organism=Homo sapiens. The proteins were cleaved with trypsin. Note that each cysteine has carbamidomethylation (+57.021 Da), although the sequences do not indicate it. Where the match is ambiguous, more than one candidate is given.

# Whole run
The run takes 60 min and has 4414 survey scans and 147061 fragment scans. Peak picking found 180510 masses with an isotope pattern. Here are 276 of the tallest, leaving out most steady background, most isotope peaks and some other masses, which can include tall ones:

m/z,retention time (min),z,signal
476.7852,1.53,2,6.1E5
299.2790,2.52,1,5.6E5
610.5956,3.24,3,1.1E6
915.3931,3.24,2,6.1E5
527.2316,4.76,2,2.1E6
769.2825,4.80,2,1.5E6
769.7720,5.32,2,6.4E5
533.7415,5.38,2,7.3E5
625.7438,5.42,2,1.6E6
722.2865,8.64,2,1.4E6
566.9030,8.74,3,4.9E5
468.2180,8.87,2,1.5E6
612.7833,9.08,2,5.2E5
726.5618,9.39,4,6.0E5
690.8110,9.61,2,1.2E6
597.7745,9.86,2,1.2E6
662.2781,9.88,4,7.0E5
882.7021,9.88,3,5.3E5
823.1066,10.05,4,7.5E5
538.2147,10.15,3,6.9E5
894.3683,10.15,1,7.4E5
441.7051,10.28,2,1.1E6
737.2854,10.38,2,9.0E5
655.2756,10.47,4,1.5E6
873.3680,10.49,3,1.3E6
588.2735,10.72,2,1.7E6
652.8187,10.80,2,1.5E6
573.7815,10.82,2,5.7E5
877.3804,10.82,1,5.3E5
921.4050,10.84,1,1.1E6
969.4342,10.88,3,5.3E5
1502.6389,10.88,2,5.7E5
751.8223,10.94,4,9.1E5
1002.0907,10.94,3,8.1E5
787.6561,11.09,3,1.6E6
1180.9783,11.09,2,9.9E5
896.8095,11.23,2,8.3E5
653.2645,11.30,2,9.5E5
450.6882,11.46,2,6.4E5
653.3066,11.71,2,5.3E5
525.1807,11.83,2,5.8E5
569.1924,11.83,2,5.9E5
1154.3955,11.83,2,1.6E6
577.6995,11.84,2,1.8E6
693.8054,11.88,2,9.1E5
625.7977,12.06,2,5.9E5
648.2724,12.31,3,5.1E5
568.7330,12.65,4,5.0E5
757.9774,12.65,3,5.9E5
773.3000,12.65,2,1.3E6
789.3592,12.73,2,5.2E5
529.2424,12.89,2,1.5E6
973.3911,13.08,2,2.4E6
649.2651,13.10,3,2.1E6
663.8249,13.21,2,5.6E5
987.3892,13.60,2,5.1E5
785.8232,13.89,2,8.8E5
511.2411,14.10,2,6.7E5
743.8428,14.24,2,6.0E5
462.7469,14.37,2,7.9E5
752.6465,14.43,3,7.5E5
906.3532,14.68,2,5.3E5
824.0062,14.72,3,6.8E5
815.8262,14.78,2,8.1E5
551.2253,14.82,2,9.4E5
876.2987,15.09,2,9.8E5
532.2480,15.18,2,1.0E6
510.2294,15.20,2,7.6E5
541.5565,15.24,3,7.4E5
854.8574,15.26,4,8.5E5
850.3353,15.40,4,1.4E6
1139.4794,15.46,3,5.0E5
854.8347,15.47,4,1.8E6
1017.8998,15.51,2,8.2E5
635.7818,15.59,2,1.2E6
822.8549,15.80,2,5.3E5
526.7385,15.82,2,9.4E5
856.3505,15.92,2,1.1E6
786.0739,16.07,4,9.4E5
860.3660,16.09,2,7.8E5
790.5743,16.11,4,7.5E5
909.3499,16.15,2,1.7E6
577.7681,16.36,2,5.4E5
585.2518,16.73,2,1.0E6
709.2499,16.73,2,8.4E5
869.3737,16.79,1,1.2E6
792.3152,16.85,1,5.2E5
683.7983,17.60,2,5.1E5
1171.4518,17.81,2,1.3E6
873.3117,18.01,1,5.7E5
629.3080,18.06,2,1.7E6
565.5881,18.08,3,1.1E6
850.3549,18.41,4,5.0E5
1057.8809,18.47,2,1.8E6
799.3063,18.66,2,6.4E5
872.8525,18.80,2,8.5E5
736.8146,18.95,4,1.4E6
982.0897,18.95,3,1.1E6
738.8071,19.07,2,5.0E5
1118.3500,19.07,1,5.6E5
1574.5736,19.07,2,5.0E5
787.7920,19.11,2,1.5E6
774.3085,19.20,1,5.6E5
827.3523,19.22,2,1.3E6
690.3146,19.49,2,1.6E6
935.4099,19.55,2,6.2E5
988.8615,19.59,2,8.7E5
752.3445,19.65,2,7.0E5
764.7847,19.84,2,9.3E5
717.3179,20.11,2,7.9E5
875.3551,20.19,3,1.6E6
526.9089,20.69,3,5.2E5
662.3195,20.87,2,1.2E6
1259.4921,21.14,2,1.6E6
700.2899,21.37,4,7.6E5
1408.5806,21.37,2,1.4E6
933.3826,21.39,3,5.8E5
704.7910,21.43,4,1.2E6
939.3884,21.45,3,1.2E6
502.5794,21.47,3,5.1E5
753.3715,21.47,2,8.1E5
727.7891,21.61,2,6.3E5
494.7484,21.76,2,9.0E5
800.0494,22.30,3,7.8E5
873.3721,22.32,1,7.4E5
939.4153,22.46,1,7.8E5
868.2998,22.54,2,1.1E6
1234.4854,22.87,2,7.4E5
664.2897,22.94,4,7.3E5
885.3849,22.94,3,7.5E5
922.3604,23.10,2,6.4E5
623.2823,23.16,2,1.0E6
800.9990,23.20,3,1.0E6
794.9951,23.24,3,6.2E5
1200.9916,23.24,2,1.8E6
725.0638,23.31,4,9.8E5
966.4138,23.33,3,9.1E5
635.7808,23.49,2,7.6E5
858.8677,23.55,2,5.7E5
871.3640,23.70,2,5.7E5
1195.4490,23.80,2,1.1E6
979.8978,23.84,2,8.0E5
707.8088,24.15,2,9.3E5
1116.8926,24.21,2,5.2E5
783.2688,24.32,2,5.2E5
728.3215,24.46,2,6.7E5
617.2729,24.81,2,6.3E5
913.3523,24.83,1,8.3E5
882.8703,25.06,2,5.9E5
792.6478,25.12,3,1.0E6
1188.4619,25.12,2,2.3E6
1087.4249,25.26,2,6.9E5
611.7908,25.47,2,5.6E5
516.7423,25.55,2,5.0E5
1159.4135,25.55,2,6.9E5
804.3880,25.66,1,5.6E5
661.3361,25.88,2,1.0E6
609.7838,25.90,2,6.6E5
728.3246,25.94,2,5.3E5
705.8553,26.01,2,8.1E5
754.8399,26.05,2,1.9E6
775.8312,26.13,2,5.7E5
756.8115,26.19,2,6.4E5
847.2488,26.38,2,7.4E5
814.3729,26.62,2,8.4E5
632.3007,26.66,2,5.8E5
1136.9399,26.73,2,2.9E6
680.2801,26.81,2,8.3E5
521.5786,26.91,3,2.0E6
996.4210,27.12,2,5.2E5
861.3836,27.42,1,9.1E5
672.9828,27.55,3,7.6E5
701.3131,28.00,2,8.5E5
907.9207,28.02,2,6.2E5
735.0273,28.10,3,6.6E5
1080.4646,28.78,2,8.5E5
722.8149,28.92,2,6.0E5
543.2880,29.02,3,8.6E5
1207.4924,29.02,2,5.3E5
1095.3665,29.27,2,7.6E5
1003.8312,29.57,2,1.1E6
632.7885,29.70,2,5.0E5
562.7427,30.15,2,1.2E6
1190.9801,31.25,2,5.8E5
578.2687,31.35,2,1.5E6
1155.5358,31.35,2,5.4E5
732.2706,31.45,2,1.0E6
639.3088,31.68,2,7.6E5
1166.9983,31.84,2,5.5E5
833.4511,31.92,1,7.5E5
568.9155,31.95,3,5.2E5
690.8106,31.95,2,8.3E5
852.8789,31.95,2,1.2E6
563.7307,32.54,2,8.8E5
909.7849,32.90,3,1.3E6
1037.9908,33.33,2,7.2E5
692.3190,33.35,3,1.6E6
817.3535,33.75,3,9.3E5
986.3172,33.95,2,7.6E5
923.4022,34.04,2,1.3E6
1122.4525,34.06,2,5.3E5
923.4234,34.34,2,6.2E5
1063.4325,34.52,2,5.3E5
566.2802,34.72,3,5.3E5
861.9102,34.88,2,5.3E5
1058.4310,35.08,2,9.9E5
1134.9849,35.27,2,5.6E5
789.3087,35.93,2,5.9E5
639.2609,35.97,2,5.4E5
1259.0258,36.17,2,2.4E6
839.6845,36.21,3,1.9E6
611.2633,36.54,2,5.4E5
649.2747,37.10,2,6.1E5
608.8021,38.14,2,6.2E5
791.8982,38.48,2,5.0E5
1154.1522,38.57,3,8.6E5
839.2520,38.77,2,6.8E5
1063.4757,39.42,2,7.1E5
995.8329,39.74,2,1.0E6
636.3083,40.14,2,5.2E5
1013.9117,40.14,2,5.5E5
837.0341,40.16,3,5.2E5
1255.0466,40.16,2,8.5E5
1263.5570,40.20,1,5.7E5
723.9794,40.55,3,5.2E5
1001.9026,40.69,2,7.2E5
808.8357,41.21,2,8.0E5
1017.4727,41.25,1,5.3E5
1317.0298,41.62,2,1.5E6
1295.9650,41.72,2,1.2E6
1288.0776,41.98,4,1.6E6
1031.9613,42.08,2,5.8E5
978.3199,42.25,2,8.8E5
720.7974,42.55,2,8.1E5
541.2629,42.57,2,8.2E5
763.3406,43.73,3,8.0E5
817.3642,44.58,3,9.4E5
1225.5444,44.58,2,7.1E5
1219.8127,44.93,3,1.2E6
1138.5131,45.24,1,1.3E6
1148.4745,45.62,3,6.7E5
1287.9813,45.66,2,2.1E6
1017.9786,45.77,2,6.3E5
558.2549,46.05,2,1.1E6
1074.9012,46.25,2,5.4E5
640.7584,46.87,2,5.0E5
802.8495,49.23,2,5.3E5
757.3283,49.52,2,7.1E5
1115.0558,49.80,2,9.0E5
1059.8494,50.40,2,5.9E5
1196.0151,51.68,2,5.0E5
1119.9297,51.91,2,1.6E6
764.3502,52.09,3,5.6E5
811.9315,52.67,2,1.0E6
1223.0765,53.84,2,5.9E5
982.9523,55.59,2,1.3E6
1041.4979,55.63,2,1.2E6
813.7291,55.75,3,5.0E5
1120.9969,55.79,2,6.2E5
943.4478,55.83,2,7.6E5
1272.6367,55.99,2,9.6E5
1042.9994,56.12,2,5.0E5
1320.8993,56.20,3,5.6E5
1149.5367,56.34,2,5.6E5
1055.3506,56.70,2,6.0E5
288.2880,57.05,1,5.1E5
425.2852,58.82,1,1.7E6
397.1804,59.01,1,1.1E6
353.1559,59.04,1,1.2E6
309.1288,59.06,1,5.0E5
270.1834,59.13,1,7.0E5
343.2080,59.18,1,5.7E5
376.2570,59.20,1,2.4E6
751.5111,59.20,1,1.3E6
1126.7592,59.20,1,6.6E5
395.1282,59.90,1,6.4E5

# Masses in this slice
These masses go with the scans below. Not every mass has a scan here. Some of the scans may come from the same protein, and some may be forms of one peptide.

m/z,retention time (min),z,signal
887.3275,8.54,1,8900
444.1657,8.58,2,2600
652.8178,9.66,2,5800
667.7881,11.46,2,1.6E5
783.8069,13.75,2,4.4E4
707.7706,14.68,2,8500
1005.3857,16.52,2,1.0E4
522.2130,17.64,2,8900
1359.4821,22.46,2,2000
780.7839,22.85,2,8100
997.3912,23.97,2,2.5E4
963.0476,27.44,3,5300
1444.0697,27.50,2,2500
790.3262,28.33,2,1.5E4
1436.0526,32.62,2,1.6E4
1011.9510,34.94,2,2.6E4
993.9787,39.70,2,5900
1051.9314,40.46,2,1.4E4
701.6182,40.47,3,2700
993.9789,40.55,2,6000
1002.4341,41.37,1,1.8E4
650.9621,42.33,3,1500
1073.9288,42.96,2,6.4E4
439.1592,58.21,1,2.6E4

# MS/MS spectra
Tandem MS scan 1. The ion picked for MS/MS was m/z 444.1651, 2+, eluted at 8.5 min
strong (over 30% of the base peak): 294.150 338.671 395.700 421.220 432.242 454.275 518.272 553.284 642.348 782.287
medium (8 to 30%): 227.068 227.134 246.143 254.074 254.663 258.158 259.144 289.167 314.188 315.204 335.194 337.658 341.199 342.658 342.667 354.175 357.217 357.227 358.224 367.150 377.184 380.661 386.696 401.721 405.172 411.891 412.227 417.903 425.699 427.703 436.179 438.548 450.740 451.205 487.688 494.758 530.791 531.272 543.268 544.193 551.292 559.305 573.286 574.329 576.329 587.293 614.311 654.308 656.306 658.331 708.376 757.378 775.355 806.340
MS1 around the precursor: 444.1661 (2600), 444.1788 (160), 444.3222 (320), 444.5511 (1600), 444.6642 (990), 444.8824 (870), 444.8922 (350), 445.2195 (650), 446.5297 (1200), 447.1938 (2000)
Top hit: DSS(ph)PVM(ox)R (prob. 0.90)
Source protein: Retinoblastoma-like protein 2 (RBL2, Q08999)
Matched peaks: 258.158 y2-CH4SO | 294.150 y5-H3PO4++ | 357.227 y3-CH4SO | 421.220 y3 | 454.275 y4-CH4SO | 518.272 y4 | 587.293 y5-H3PO4

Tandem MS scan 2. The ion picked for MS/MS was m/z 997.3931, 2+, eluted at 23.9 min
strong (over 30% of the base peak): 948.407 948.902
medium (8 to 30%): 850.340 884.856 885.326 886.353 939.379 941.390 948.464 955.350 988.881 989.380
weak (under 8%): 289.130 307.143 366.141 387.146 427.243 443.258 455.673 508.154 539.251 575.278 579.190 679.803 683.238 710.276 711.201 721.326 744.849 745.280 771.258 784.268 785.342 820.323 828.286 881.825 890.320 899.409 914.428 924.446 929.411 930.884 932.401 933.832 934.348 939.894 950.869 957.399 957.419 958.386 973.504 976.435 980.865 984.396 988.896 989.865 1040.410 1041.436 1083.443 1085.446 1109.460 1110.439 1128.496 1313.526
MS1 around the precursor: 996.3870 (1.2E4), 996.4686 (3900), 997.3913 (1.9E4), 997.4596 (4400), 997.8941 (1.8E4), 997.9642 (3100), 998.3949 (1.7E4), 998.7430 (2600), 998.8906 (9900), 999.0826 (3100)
Top hit: KGSS(ph)NNQDVVTCDMACK (prob. 0.50); KGS(ph)SNNQDVVTCDMACK (prob. 0.35)
The fragments leave the site open.
Source protein: Transmembrane protein 214 (TMEM214, Q6NUQ4)
Matched peaks (best match): 289.130 y2-H2O | 307.143 y2 | 784.268 y6 | 885.326 y7 | 948.407 p-H3PO4++ | 984.396 y8 | 988.881 p-NH3++ | 1109.460 b10

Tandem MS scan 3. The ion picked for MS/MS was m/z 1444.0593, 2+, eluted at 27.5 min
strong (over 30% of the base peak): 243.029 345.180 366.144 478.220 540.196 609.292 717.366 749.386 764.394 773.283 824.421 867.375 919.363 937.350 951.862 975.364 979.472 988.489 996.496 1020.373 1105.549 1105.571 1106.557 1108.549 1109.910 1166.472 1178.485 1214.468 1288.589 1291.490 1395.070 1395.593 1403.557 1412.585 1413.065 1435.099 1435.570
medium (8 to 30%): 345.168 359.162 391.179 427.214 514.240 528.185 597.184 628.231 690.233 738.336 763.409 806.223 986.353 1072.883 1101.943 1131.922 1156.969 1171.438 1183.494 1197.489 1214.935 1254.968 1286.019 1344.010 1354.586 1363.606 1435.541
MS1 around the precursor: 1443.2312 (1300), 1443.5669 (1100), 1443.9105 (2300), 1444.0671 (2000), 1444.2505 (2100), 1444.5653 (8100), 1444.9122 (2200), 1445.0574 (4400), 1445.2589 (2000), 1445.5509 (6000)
Top hit: ETQTPLATHQS(ph)EEDEEDEEM(ox)VESK (prob. 0.70); ETQTPLAT(ph)HQSEEDEEDEEM(ox)VESK (prob. 0.10); ETQT(ph)PLATHQSEEDEEDEEM(ox)VESK (prob. 0.05)
The fragments leave the site open.
Source protein: Cytoplasmic dynein 1 intermediate chain 1 (DYNC1I1, O14576)
Matched peaks (best match): 345.180 y3-H2O | 359.162 b3 | 609.292 y5 | 738.336 y6 | 824.421 b8-H2O | 867.375 y7 | 979.472 b9 | 1214.468 y20++ | 1395.070 p-H3PO4++ | 1403.557 b12 | 1435.570 p-NH3++

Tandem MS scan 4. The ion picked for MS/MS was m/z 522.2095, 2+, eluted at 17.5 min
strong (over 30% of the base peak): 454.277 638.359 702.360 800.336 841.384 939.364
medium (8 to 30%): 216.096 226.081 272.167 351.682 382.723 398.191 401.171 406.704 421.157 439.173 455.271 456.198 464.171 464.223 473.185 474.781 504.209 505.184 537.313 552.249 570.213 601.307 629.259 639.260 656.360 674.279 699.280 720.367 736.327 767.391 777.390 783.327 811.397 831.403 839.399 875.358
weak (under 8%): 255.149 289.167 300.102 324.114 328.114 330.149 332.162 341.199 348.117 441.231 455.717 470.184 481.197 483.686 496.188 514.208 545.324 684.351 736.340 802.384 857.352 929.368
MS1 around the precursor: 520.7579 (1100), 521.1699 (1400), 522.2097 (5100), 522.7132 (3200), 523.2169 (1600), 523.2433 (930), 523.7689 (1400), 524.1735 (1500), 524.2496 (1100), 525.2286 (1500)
Top hit: NETM(ox)LS(ph)PR (prob. 0.99)
Source protein: Retinoblastoma-like protein 2 (RBL2, Q08999)
Matched peaks: 216.096 a2 | 226.081 b2-H2O | 255.149 y2-NH3 | 272.167 y2 | 328.114 b3-NH3 | 341.199 y3-H3PO4 | 351.682 y6-H3PO4++ | 421.157 y3-H2O | 439.173 y3 | 454.277 y4-H3PO4 | 552.249 y4 | 601.307 y5-H3PO4 | 674.279 b6-H3PO4 | 699.280 y5 | 702.360 y6-H3PO4 | 736.327 y6-CH4SO | 800.336 y6 | 831.403 y7-H3PO4 | 929.368 y7

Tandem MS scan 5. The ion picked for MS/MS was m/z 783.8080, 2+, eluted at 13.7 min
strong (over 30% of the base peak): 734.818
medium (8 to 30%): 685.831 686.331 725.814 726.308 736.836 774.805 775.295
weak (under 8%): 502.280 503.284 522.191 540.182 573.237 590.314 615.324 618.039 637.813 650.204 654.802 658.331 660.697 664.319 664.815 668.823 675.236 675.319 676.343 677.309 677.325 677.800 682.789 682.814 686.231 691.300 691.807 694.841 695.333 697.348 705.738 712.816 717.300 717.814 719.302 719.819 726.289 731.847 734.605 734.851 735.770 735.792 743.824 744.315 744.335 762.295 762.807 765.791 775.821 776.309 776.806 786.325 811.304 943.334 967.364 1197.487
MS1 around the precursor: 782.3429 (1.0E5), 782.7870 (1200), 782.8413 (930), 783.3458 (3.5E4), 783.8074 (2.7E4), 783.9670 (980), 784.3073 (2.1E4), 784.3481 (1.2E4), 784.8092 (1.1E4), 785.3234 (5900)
Top hit: DRTS(ph)RDSS(ph)PVMR (prob. 0.50); DRT(ph)SRDSS(ph)PVMR (prob. 0.20); DRTS(ph)RDS(ph)SPVMR (prob. 0.10); something unlisted (prob. 0.20)
The fragments leave the site open.
Source protein: Retinoblastoma-like protein 2 (RBL2, Q08999)
Matched peaks (best match): 502.280 y4 | 540.182 b4 | 658.331 y6-H3PO4 | 677.309 y11-H3PO4++ | 717.300 y11-H2O++ | 726.289 y11++ | 734.818 p-H3PO4++ | 774.805 p-H2O++ | 775.295 p-NH3++ | 811.304 b6 | 967.364 b8-H3PO4 | 1197.487 y10-H3PO4

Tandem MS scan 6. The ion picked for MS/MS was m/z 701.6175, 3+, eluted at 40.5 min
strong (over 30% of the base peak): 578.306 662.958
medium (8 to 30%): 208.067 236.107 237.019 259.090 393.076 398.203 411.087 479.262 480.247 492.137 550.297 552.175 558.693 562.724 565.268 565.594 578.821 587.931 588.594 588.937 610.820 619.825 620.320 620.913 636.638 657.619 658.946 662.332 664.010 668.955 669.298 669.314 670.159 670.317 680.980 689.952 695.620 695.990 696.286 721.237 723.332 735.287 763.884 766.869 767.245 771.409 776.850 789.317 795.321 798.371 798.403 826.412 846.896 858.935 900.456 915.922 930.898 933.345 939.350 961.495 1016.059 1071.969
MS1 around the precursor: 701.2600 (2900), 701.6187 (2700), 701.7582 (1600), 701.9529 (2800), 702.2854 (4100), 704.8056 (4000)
Top hit: ENS(ph)PCVT(ph)PVSTATHSLSR (prob. 0.90)
Source protein: Retinoblastoma-like protein 2 (RBL2, Q08999)
Matched peaks: 393.076 b3-H2O | 411.087 b3 | 480.247 y9++ | 578.306 y11++ | 619.825 y12-H3PO4++ | 668.955 p-H3PO4+++ | 695.620 p-H2O+++ | 767.245 b6 | 771.409 y7 | 798.371 y14++ | 846.896 y15++

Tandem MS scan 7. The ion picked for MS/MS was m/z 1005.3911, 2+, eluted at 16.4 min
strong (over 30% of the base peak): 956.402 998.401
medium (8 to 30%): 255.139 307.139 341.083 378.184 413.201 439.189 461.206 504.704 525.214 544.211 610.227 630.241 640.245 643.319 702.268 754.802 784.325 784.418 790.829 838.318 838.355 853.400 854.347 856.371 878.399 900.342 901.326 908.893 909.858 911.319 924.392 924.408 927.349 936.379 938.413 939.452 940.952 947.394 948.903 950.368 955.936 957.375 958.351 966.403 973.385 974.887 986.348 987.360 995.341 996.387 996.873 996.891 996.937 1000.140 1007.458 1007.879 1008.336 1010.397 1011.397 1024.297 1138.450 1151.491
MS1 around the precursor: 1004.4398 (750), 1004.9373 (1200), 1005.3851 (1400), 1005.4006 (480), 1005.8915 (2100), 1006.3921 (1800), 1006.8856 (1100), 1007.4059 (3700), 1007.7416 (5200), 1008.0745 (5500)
Top hit: KGSS(ph)NNQDVVTCDM(ox)ACK (prob. 0.50); KGS(ph)SNNQDVVTCDM(ox)ACK (prob. 0.40)
The fragments leave the site open.
Source protein: Transmembrane protein 214 (TMEM214, Q6NUQ4)
Matched peaks (best match): 307.139 y2 | 378.184 y3 | 525.214 y4 | 640.245 y5 | 901.326 y7 | 911.319 b8 | 956.402 p-H3PO4++ | 996.387 p-H2O++ | 996.873 p-NH3++ | 996.891 p-H2O++ 13C | 1010.397 b9

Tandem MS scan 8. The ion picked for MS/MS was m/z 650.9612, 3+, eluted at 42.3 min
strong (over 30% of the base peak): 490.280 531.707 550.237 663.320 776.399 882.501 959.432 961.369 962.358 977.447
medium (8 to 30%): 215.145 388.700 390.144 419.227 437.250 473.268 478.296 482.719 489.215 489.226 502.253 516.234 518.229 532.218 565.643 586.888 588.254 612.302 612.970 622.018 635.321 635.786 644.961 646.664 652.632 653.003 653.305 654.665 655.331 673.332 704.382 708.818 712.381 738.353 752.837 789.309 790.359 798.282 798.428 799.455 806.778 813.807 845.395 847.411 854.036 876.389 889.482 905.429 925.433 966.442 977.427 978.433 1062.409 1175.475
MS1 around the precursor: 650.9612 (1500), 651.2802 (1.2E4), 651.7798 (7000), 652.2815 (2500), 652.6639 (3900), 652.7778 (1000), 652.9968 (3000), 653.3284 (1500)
Top hit: HGSGPNIILTGDSS(ph)PGFSK (prob. 0.55); HGSGPNIILTGDS(ph)SPGFSK (prob. 0.30); something unlisted (prob. 0.15)
The fragments leave the site open.
Source protein: CREB-regulated transcription coactivator 2 (CRTC2, Q53ET0)
Matched peaks (best match): 388.700 b8++ | 482.719 y10-H3PO4++ | 531.707 y10++ | 532.218 b6-H2O | 550.237 b6 | 588.254 y11++ | 635.321 a7 | 635.786 y12-H2O++ | 644.961 p-H2O+++ | 663.320 b7 | 708.818 b14++ | 776.399 b8 | 789.309 y7 | 889.482 b9 | 961.369 y9 | 1062.409 y10 | 1175.475 y11

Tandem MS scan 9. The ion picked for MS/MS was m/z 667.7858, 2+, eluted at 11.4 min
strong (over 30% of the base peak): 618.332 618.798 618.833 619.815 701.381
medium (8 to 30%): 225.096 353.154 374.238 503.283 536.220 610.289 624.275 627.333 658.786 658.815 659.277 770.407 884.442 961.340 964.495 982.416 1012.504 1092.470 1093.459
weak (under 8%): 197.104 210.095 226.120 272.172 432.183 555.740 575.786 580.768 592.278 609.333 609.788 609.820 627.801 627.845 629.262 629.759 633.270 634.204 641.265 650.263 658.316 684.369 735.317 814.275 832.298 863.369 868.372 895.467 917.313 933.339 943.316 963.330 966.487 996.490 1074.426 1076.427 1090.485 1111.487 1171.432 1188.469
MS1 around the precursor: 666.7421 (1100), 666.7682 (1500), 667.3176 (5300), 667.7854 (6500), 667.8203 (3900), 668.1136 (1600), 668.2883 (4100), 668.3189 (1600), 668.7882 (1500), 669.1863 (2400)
Top hit: SHQNS(ph)PTELNK (prob. 0.99)
Source protein: Retinoblastoma-like protein 2 (RBL2, Q08999)
Matched peaks: 197.104 a2 | 225.096 b2 | 353.154 b3 | 374.238 y3 | 432.183 b8-H3PO4++ | 503.283 y4 | 536.220 b5-H3PO4 | 555.740 y9++ | 618.798 p-H3PO4++ | 624.275 y10++ | 633.270 b6-H3PO4 | 634.204 b5 | 658.786 p-H2O++ | 659.277 p-NH3++ | 684.369 y6-NH3 | 701.381 y6 | 770.407 y7-H3PO4 | 814.275 b7-H2O | 832.298 b7 | 863.369 b8-H3PO4 | 868.372 y7 | 884.442 y8-H3PO4 | 933.339 a8 | 943.316 b8-H2O | 961.340 b8 | 982.416 y8 | 1012.504 y9-H3PO4 | 1074.426 b9 | 1090.485 b10-H3PO4 | 1092.470 y9-H2O | 1093.459 y9-NH3 | 1171.432 b10-NH3 | 1188.469 b10

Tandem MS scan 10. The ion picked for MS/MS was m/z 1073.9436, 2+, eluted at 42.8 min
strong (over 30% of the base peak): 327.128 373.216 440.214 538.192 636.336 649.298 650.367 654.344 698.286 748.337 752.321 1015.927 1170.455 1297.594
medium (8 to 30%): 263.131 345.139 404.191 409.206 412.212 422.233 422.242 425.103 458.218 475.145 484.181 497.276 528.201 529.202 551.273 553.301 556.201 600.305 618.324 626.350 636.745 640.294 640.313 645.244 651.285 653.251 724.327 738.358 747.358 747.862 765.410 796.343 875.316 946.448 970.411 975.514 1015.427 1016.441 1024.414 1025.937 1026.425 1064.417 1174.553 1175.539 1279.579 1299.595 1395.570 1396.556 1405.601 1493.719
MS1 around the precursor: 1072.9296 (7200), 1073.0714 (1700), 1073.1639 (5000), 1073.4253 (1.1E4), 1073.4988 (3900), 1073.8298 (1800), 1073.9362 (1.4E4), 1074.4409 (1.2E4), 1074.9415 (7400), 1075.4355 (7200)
Top hit: S(ph)SSTLPVPQPSS(ph)APPT(ph)PTR (prob. 0.20); S(ph)SSTLPVPQPS(ph)SAPPT(ph)PTR (prob. 0.15); SS(ph)STLPVPQPSS(ph)APPT(ph)PTR (prob. 0.10); SS(ph)STLPVPQPS(ph)SAPPT(ph)PTR (prob. 0.10); something unlisted (prob. 0.45)
The fragments leave the site open.
Source protein: Retinoblastoma-like protein 2 (RBL2, Q08999), if the peptide is right
Matched peaks (best match): 345.139 b4-H3PO4 | 373.216 y3 | 425.103 b4-H2O | 458.218 b5-H3PO4 | 528.201 y9-H2O++ | 538.192 b5-H2O | 553.301 y5-H3PO4 | 556.201 b5 | 649.298 y12-H3PO4++ | 650.367 y6-H3PO4 | 651.285 y5 | 653.251 b6 | 654.344 b7-H3PO4 | 698.286 y12++ | 724.327 a7 | 747.358 y14-H3PO4++ | 747.862 y14-H3PO4++ 13C | 748.337 y6 | 752.321 b7 | 796.343 y14++ | 1170.455 y10 | 1297.594 y12-H3PO4 | 1395.570 y12 | 1493.719 y14-H3PO4

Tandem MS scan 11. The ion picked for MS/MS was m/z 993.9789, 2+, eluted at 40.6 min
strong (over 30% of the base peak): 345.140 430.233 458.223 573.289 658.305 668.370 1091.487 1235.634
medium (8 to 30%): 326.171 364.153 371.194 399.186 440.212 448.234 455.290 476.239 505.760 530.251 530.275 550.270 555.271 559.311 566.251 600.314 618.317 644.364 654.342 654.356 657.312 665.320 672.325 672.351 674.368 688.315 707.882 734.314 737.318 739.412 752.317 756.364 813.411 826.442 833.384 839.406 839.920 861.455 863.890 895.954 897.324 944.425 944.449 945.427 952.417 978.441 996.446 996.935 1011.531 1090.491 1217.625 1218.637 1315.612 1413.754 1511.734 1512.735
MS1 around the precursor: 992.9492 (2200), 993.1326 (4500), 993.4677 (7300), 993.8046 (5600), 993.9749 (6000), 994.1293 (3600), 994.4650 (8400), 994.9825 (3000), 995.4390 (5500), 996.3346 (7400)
Top hit: SSSTLPVPQPS(ph)SAPPTPTR (prob. 0.85); SSSTLPVPQPSS(ph)APPTPTR (prob. 0.05)
The fragments leave the site open.
Source protein: Retinoblastoma-like protein 2 (RBL2, Q08999)
Matched peaks (best match): 345.140 b4-H2O | 448.234 y9-H3PO4++ | 458.223 b5-H2O | 476.239 b5 | 555.271 b6-H2O | 573.289 b6 | 644.364 a7 | 654.342 b7-H2O | 658.305 y12++ | 668.370 y6 | 672.351 b7 | 739.412 y7 | 756.364 y14++ | 826.442 y8 | 1090.491 y10 | 1217.625 y12-H3PO4 | 1218.637 y12-H3PO4 13C | 1315.612 y12 | 1413.754 y14-H3PO4 | 1511.734 y14 | 1512.735 y14 13C

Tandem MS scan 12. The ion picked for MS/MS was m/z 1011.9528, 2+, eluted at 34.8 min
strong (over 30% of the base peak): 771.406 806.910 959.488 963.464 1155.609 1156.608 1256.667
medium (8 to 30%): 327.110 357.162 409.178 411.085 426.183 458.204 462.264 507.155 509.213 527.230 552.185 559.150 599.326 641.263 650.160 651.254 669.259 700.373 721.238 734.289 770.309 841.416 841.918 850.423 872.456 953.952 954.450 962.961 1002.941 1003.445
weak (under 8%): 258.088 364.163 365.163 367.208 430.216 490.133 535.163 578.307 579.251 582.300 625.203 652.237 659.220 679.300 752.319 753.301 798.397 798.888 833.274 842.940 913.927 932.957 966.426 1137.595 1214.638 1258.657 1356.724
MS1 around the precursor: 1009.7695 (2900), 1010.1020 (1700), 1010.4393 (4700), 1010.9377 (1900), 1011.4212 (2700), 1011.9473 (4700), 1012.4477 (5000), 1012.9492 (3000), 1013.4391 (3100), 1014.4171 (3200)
Against scan 6, the neutral mass is about 79.94 Da lighter. Shared peaks include that scan's b3, y7 and y11++. Shifted by that mass, divided by the ion's charge: scan 6's y15++ to 806.910.
Top hit: ENS(ph)PCVTPVSTATHSLSR (prob. 0.99)
Source protein: Retinoblastoma-like protein 2 (RBL2, Q08999)
Matched peaks: 258.088 int(PC) | 411.085 b3 | 458.204 int(PCVT) | 462.264 y4 | 490.133 b4-H2O | 578.307 y11++ | 582.300 y5-NH3 | 599.326 y5 | 650.160 b5-H2O | 669.259 b6-H3PO4 | 700.373 y6 | 770.309 b7-H3PO4 | 771.406 y7 | 798.397 y15-NH3++ | 806.910 y15++ | 841.416 y16-H3PO4++ | 841.918 y16-H3PO4++ 13C | 872.456 y8 | 959.488 y9 | 962.961 p-H3PO4++ | 963.464 p-H3PO4++ 13C | 966.426 b9-H3PO4 | 1002.941 p-H2O++ | 1003.445 p-NH3++ | 1137.595 y11-H2O | 1155.609 y11 | 1156.608 y11 13C | 1256.667 y12

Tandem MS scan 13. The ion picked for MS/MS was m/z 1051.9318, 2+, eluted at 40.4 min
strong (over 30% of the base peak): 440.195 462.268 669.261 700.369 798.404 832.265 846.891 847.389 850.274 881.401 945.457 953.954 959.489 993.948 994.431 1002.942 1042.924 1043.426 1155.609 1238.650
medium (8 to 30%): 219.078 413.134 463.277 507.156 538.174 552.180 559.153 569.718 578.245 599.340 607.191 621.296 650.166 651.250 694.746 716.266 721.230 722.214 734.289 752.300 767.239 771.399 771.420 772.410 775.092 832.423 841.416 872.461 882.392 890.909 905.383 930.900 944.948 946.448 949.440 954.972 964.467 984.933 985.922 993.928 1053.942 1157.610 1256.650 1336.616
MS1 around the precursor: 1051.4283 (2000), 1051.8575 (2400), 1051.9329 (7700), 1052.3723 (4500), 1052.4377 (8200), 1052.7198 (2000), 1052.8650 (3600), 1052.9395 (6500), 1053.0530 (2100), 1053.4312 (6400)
Same neutral mass as scan 6, at another charge and at about the same time. The peaks in common include that scan's b6, y7 and y15++.
Top hit: ENS(ph)PCVT(ph)PVSTATHSLSR (prob. 0.99)
Source protein: Retinoblastoma-like protein 2 (RBL2, Q08999)
Matched peaks: 462.268 y4 | 538.174 int(PCVT(ph)) | 650.166 b5-H2O | 669.261 b6-H3PO4 | 700.369 y6 | 734.289 int(PCVT(ph)PV) | 767.239 b6 | 771.420 y7 | 846.891 y15++ | 847.389 y15++ 13C | 850.274 b7-H3PO4 | 872.461 y8 | 881.401 y16-H3PO4++ | 959.489 y9 | 1002.942 p-H3PO4++ | 1042.924 p-H2O++ | 1043.426 p-NH3++ | 1155.609 y11 | 1238.650 y12-H3PO4 | 1336.616 y12

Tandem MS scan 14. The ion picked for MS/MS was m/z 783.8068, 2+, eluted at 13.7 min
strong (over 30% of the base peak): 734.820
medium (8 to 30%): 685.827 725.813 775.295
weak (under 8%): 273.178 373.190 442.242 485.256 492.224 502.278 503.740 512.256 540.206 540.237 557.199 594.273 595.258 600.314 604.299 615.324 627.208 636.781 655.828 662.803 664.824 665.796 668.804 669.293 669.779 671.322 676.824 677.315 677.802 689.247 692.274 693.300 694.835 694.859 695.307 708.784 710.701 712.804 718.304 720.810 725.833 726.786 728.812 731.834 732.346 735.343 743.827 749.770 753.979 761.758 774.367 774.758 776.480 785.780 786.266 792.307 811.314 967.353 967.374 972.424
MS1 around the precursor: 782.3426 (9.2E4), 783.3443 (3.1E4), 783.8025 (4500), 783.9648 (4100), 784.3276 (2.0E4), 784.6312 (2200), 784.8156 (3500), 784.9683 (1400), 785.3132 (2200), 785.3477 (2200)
Top hit: DRTS(ph)RDSS(ph)PVMR (prob. 0.55); DRT(ph)SRDSS(ph)PVMR (prob. 0.15); DRTS(ph)RDS(ph)SPVMR (prob. 0.10); DRTSRDS(ph)S(ph)PVMR (prob. 0.10); something unlisted (prob. 0.10)
The fragments leave the site open.
Source protein: Retinoblastoma-like protein 2 (RBL2, Q08999)
Matched peaks (best match): 485.256 y4-NH3 | 502.278 y4 | 677.315 y11-H3PO4++ | 734.820 p-H3PO4++ | 775.295 p-NH3++ | 811.314 b6 | 967.353 b8-H3PO4

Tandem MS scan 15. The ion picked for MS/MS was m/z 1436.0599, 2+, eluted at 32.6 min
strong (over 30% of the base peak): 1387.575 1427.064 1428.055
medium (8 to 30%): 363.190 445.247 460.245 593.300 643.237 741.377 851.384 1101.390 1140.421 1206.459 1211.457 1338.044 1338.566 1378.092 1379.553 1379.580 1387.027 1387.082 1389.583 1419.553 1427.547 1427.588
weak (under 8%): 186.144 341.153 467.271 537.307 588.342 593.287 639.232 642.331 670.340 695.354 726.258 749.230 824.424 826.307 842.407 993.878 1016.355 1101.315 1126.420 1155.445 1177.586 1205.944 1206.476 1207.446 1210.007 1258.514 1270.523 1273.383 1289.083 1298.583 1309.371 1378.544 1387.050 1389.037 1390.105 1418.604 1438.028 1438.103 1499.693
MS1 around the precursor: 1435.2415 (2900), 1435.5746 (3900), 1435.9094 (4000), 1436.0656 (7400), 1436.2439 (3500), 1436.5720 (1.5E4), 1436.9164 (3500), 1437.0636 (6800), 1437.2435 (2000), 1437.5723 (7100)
Top hit: ETQTPLATHQS(ph)EEDEEDEEMVESK (prob. 0.60); ETQTPLAT(ph)HQSEEDEEDEEMVESK (prob. 0.30)
The fragments leave the site open.
Source protein: Cytoplasmic dynein 1 intermediate chain 1 (DYNC1I1, O14576)
Matched peaks (best match): 363.190 y3 | 593.300 y5 | 670.340 b6 | 741.377 b7 | 824.424 b8-H2O | 851.384 y7 | 1101.390 y18++ | 1206.476 y20++ | 1270.523 b22-H3PO4++ | 1387.082 p-H3PO4++ | 1427.064 p-H2O++ | 1427.547 p-NH3++ | 1428.055 p-NH3++ 13C

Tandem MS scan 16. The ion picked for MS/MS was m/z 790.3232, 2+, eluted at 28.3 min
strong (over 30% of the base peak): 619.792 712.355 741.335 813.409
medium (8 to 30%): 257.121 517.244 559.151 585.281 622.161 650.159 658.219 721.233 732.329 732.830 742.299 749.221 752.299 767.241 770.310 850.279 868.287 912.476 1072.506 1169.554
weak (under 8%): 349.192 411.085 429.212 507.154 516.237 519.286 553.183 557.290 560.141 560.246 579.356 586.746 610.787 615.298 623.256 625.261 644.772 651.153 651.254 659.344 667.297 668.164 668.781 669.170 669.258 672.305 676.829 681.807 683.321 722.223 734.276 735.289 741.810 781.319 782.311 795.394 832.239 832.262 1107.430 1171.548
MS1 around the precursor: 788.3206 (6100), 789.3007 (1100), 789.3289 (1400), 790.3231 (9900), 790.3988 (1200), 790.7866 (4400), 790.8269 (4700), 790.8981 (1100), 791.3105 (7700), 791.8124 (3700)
Relative to scan 12, the neutral mass is about 443.26 Da lighter. The peaks in common include scan 12's b3. Moved by the same mass, divided by the ion's charge: scan 12's y6 to 257.121 (y2 here), y9 to 516.237 (y5 here), y11 to 712.355 (y7 here), y12 to 813.409 (y8 here), y15++ to 585.281 (y11++ here).
Top hit: ENS(ph)PCVTPVSTATH (prob. 0.99)
Source protein: Retinoblastoma-like protein 2 (RBL2, Q08999)
Matched peaks: 257.121 y2 | 411.085 b3 | 429.212 y4 | 516.237 y5 | 557.290 int(PVSTAT) | 585.281 y11++ | 615.298 y6 | 619.792 y12-H3PO4++ | 650.159 b5-H2O | 651.153 b5-NH3 | 668.164 b5 | 668.781 y12++ | 669.258 b6-H3PO4 | 712.355 y7 | 741.335 p-H3PO4++ | 749.221 b6-H2O | 767.241 b6 | 770.310 b7-H3PO4 | 781.319 p-H2O++ | 795.394 y8-H2O | 813.409 y8 | 850.279 b7-H2O | 868.287 b7 | 912.476 y9 | 1072.506 y10 | 1169.554 y11

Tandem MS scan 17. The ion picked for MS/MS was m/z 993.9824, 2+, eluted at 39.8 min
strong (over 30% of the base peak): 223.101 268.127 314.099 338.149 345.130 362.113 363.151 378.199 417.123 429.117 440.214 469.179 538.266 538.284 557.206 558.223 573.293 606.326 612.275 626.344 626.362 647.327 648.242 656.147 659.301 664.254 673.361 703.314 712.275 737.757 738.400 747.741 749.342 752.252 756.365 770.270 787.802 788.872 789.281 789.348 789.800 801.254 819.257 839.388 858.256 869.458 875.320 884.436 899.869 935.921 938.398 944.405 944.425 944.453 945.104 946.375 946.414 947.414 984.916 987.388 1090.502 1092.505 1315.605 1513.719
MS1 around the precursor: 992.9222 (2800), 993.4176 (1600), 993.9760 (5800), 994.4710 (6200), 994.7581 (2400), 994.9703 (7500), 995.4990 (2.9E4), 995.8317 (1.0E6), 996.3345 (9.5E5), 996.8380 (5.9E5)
Top hit: SSSTLPVPQPSS(ph)APPTPTR (prob. 0.45); SSSTLPVPQPS(ph)SAPPTPTR (prob. 0.20); SSSTLPVPQPSSAPPT(ph)PTR (prob. 0.15); SSSTLPVPQPSSAPPTPT(ph)R (prob. 0.10)
The fragments leave the site open.
Source protein: Retinoblastoma-like protein 2 (RBL2, Q08999)
Matched peaks (best match): 363.151 b4 | 573.293 b6 | 756.365 y14++ | 1090.502 y10 | 1315.605 y12 | 1513.719 b15

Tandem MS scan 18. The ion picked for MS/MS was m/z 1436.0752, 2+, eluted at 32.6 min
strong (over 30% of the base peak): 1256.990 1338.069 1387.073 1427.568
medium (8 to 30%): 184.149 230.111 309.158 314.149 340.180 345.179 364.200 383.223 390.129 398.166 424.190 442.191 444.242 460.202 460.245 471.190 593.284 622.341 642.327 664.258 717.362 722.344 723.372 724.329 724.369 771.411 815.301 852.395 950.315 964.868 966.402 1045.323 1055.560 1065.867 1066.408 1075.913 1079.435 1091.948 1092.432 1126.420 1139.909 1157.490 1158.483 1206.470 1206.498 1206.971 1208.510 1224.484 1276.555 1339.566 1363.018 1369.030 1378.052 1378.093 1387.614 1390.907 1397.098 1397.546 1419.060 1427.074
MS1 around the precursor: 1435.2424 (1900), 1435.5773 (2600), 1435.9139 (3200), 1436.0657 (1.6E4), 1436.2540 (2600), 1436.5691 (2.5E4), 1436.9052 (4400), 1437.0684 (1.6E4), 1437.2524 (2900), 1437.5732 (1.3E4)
Top hit: ETQTPLATHQS(ph)EEDEEDEEMVESK (prob. 0.65); ETQTPLAT(ph)HQSEEDEEDEEMVESK (prob. 0.25)
The fragments leave the site open.
Source protein: Cytoplasmic dynein 1 intermediate chain 1 (DYNC1I1, O14576)
Matched peaks (best match): 345.179 y3-H2O | 390.129 int(EEM) | 442.191 b4-H2O | 444.242 y4-H2O | 460.202 b4 | 593.284 y5 | 722.344 y6 | 723.372 b7-H2O | 966.402 y8 | 1065.867 y17++ | 1066.408 b18-H2O++ | 1139.909 b19++ | 1157.490 y20-H3PO4++ | 1206.470 y20++ | 1206.971 y20++ 13C | 1224.484 y10 | 1256.990 y21++ | 1363.018 b23++ | 1387.073 p-H3PO4++ | 1427.074 p-H2O++ | 1427.568 p-NH3++

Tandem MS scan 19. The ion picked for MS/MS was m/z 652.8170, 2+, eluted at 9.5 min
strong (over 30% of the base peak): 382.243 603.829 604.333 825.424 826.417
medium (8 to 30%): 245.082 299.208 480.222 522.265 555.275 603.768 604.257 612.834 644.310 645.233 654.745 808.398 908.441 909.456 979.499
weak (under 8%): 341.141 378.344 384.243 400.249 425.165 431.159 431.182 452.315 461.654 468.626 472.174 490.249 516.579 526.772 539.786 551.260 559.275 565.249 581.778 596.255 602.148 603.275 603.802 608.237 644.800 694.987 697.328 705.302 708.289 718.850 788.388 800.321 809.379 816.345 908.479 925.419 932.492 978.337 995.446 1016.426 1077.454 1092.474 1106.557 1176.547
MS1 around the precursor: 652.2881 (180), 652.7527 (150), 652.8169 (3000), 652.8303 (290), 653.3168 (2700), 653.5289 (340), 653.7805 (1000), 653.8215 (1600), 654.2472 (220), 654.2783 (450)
Top hit: KVAT(ph)PPNQNQK (prob. 0.99)
Source protein: Transmembrane protein 214 (TMEM214, Q6NUQ4)
Matched peaks: 299.208 b3 | 382.243 b4-H3PO4 | 480.222 b4 | 490.249 y9-H3PO4++ | 539.786 y10-H3PO4++ | 551.260 int(PPNQN) | 603.829 p-H3PO4++ | 604.333 p-H3PO4++ 13C | 644.310 p-NH3++ | 808.398 y7-NH3 | 825.424 y7 | 932.492 b9-H3PO4 | 979.499 y9-H3PO4 | 1176.547 y10

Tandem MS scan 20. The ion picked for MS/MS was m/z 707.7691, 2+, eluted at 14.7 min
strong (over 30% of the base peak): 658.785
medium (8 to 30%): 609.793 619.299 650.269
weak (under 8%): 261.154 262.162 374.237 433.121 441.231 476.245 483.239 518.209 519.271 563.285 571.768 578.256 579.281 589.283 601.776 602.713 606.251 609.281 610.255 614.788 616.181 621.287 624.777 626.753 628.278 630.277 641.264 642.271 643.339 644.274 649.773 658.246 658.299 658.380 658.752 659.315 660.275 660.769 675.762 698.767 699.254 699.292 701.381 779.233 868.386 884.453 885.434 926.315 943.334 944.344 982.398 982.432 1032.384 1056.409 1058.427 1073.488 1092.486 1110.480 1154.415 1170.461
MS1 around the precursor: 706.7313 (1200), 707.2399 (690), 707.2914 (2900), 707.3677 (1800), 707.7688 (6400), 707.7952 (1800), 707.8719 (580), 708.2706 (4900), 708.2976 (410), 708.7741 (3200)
Compared with scan 9, this peptide measures about 79.97 Da heavier. Recurring here: that scan's y3, y6, y7 and y8. Shifted by that mass: that scan's b3 to 433.121.
Top hit: S(ph)HQNS(ph)PTELNK (prob. 0.99)
Source protein: Retinoblastoma-like protein 2 (RBL2, Q08999)
Matched peaks: 261.154 y2 | 374.237 y3 | 433.121 b3 | 441.231 int(PTEL) | 616.181 b5-H3PO4 | 658.785 p-H3PO4++ | 698.767 p-H2O++ | 699.254 p-NH3++ | 701.381 y6 | 868.386 y7 | 884.453 y8-H3PO4 | 943.334 b8-H3PO4 | 982.432 y8 | 1056.409 b9-H3PO4 | 1092.486 y9-H2O | 1110.480 y9 | 1170.461 b10-H3PO4

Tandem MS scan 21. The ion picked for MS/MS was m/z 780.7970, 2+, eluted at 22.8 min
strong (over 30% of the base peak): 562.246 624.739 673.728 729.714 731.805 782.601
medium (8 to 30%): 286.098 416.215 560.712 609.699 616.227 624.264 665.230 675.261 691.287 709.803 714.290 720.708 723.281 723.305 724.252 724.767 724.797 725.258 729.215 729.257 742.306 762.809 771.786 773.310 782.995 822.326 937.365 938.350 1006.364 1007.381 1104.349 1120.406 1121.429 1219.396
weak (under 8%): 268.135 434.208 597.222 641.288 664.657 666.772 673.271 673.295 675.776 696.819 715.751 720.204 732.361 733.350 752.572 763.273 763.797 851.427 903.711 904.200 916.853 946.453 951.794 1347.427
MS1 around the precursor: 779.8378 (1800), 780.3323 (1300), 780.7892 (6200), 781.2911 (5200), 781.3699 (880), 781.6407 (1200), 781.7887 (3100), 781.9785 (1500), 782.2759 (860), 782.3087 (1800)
Top hit: LTGANS(ph)DMEEEER (prob. 0.99)
Source protein: Retinoblastoma-like protein 2 (RBL2, Q08999)
Matched peaks: 560.712 y9-H3PO4++ | 562.246 y4 | 609.699 y9++ | 624.739 y11-H3PO4++ | 641.288 b7-H3PO4 | 673.271 y5-H2O | 673.728 y11++ | 675.261 y12-H3PO4++ | 691.287 y5 | 724.252 y12++ | 731.805 p-H3PO4++ | 771.786 p-H2O++ | 822.326 y6 | 1006.364 y8-H3PO4 | 1104.349 y8 | 1120.406 y9-H3PO4

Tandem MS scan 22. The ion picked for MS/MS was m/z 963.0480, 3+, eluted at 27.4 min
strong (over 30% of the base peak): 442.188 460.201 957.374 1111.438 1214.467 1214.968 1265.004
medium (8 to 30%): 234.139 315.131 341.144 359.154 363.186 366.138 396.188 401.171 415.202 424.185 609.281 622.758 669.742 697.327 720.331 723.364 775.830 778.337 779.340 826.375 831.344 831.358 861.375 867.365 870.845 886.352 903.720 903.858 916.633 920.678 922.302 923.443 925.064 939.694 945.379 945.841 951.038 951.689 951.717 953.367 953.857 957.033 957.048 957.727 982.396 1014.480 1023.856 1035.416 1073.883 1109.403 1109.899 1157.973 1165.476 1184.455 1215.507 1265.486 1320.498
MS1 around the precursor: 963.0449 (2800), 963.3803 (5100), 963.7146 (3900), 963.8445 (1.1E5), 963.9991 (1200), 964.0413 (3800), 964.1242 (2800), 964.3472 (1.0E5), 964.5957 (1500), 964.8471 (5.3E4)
Top hit: ETQTPLATHQS(ph)EEDEEDEEM(ox)VESK (prob. 0.70); ETQTPLAT(ph)HQSEEDEEDEEM(ox)VESK (prob. 0.20)
The fragments leave the site open.
Source protein: Cytoplasmic dynein 1 intermediate chain 1 (DYNC1I1, O14576)
Matched peaks (best match): 341.144 b3-H2O | 359.154 b3 | 363.186 y3 | 442.188 b4-H2O | 460.201 b4 | 609.281 y5 | 669.742 y11-NH3++ | 723.364 b7-H2O | 867.365 y7 | 886.352 y22+++ | 953.367 b16++ | 957.048 p-H2O+++ | 957.374 p-NH3+++ | 982.396 y8 | 1073.883 y17++ | 1109.403 y18++ | 1109.899 y18++ 13C | 1111.438 y9 | 1165.476 y20-H3PO4++ | 1214.467 y20++ | 1214.968 y20++ 13C | 1320.498 y22-NH3++

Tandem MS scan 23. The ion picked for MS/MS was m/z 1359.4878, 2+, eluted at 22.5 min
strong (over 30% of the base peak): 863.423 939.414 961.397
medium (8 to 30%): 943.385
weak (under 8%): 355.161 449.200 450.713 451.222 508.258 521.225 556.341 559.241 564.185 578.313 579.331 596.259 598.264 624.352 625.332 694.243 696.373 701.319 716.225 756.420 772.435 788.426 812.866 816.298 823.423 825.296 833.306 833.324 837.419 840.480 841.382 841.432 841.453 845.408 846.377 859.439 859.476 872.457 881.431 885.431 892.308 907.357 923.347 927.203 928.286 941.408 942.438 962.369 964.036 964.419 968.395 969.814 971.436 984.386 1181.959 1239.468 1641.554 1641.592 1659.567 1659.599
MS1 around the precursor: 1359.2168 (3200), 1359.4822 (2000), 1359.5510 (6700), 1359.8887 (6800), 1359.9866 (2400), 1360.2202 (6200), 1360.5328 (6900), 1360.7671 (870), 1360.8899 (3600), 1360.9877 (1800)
Top hit: NT(ph)YQGFNGMDRDYGPGS(ph)YGGMDR (prob. 0.25); something unlisted (prob. 0.75)
Source protein: DBIRD complex subunit ZNF326 (ZNF326, Q5BKZ1), if the peptide is right
Matched peaks: 1239.468 y11

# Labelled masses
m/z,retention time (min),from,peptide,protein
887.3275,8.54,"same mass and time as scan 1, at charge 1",DSS(ph)PVM(ox)R,RBL2
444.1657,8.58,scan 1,DSS(ph)PVM(ox)R,RBL2
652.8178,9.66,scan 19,KVAT(ph)PPNQNQK,TMEM214
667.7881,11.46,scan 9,SHQNS(ph)PTELNK,RBL2
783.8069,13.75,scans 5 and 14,DRTS(ph)RDSS(ph)PVMR (site uncertain),RBL2
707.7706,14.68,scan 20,S(ph)HQNS(ph)PTELNK,RBL2
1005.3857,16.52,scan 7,KGSS(ph)NNQDVVTCDM(ox)ACK (site uncertain),TMEM214
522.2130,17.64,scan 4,NETM(ox)LS(ph)PR,RBL2
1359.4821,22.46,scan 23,NT(ph)YQGFNGMDRDYGPGS(ph)YGGMDR (only a guess),"ZNF326, if the peptide is right"
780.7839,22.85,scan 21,LTGANS(ph)DMEEEER,RBL2
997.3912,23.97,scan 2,KGSS(ph)NNQDVVTCDMACK (site uncertain),TMEM214
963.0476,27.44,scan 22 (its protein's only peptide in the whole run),ETQTPLATHQS(ph)EEDEEDEEM(ox)VESK (site uncertain),DYNC1I1 (rests on one peptide)
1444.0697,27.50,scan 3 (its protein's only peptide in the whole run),ETQTPLATHQS(ph)EEDEEDEEM(ox)VESK (site uncertain),DYNC1I1 (rests on one peptide)
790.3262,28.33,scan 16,ENS(ph)PCVTPVSTATH,RBL2
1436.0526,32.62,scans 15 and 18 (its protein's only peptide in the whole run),ETQTPLATHQS(ph)EEDEEDEEMVESK (site uncertain),DYNC1I1 (rests on one peptide)
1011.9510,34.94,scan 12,ENS(ph)PCVTPVSTATHSLSR,RBL2
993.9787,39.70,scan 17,SSSTLPVPQPSS(ph)APPTPTR (site uncertain),RBL2
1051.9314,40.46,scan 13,ENS(ph)PCVT(ph)PVSTATHSLSR,RBL2
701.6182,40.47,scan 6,ENS(ph)PCVT(ph)PVSTATHSLSR,RBL2
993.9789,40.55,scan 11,SSSTLPVPQPS(ph)SAPPTPTR (site uncertain),RBL2
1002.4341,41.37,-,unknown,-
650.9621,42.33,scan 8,HGSGPNIILTGDSS(ph)PGFSK (site uncertain),CRTC2
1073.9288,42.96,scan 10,S(ph)SSTLPVPQPSS(ph)APPT(ph)PTR (only a guess),"RBL2, if the peptide is right"
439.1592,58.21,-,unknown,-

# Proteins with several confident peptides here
- Scans 1, 4, 5, 6, 9, 11, 12, 13, 14, 16, 17, 20 and 21: 8 peptides of Retinoblastoma-like protein 2 (RBL2, Q08999). These scans cover residues 411-428, 948-1002 and 1063-1070 of its 1139 residues. Scan 10 may belong here too.
- Scans 2, 7 and 19: 2 peptides of Transmembrane protein 214 (TMEM214, Q6NUQ4). These scans cover residues 94-104 and 453-469 of its 689 residues.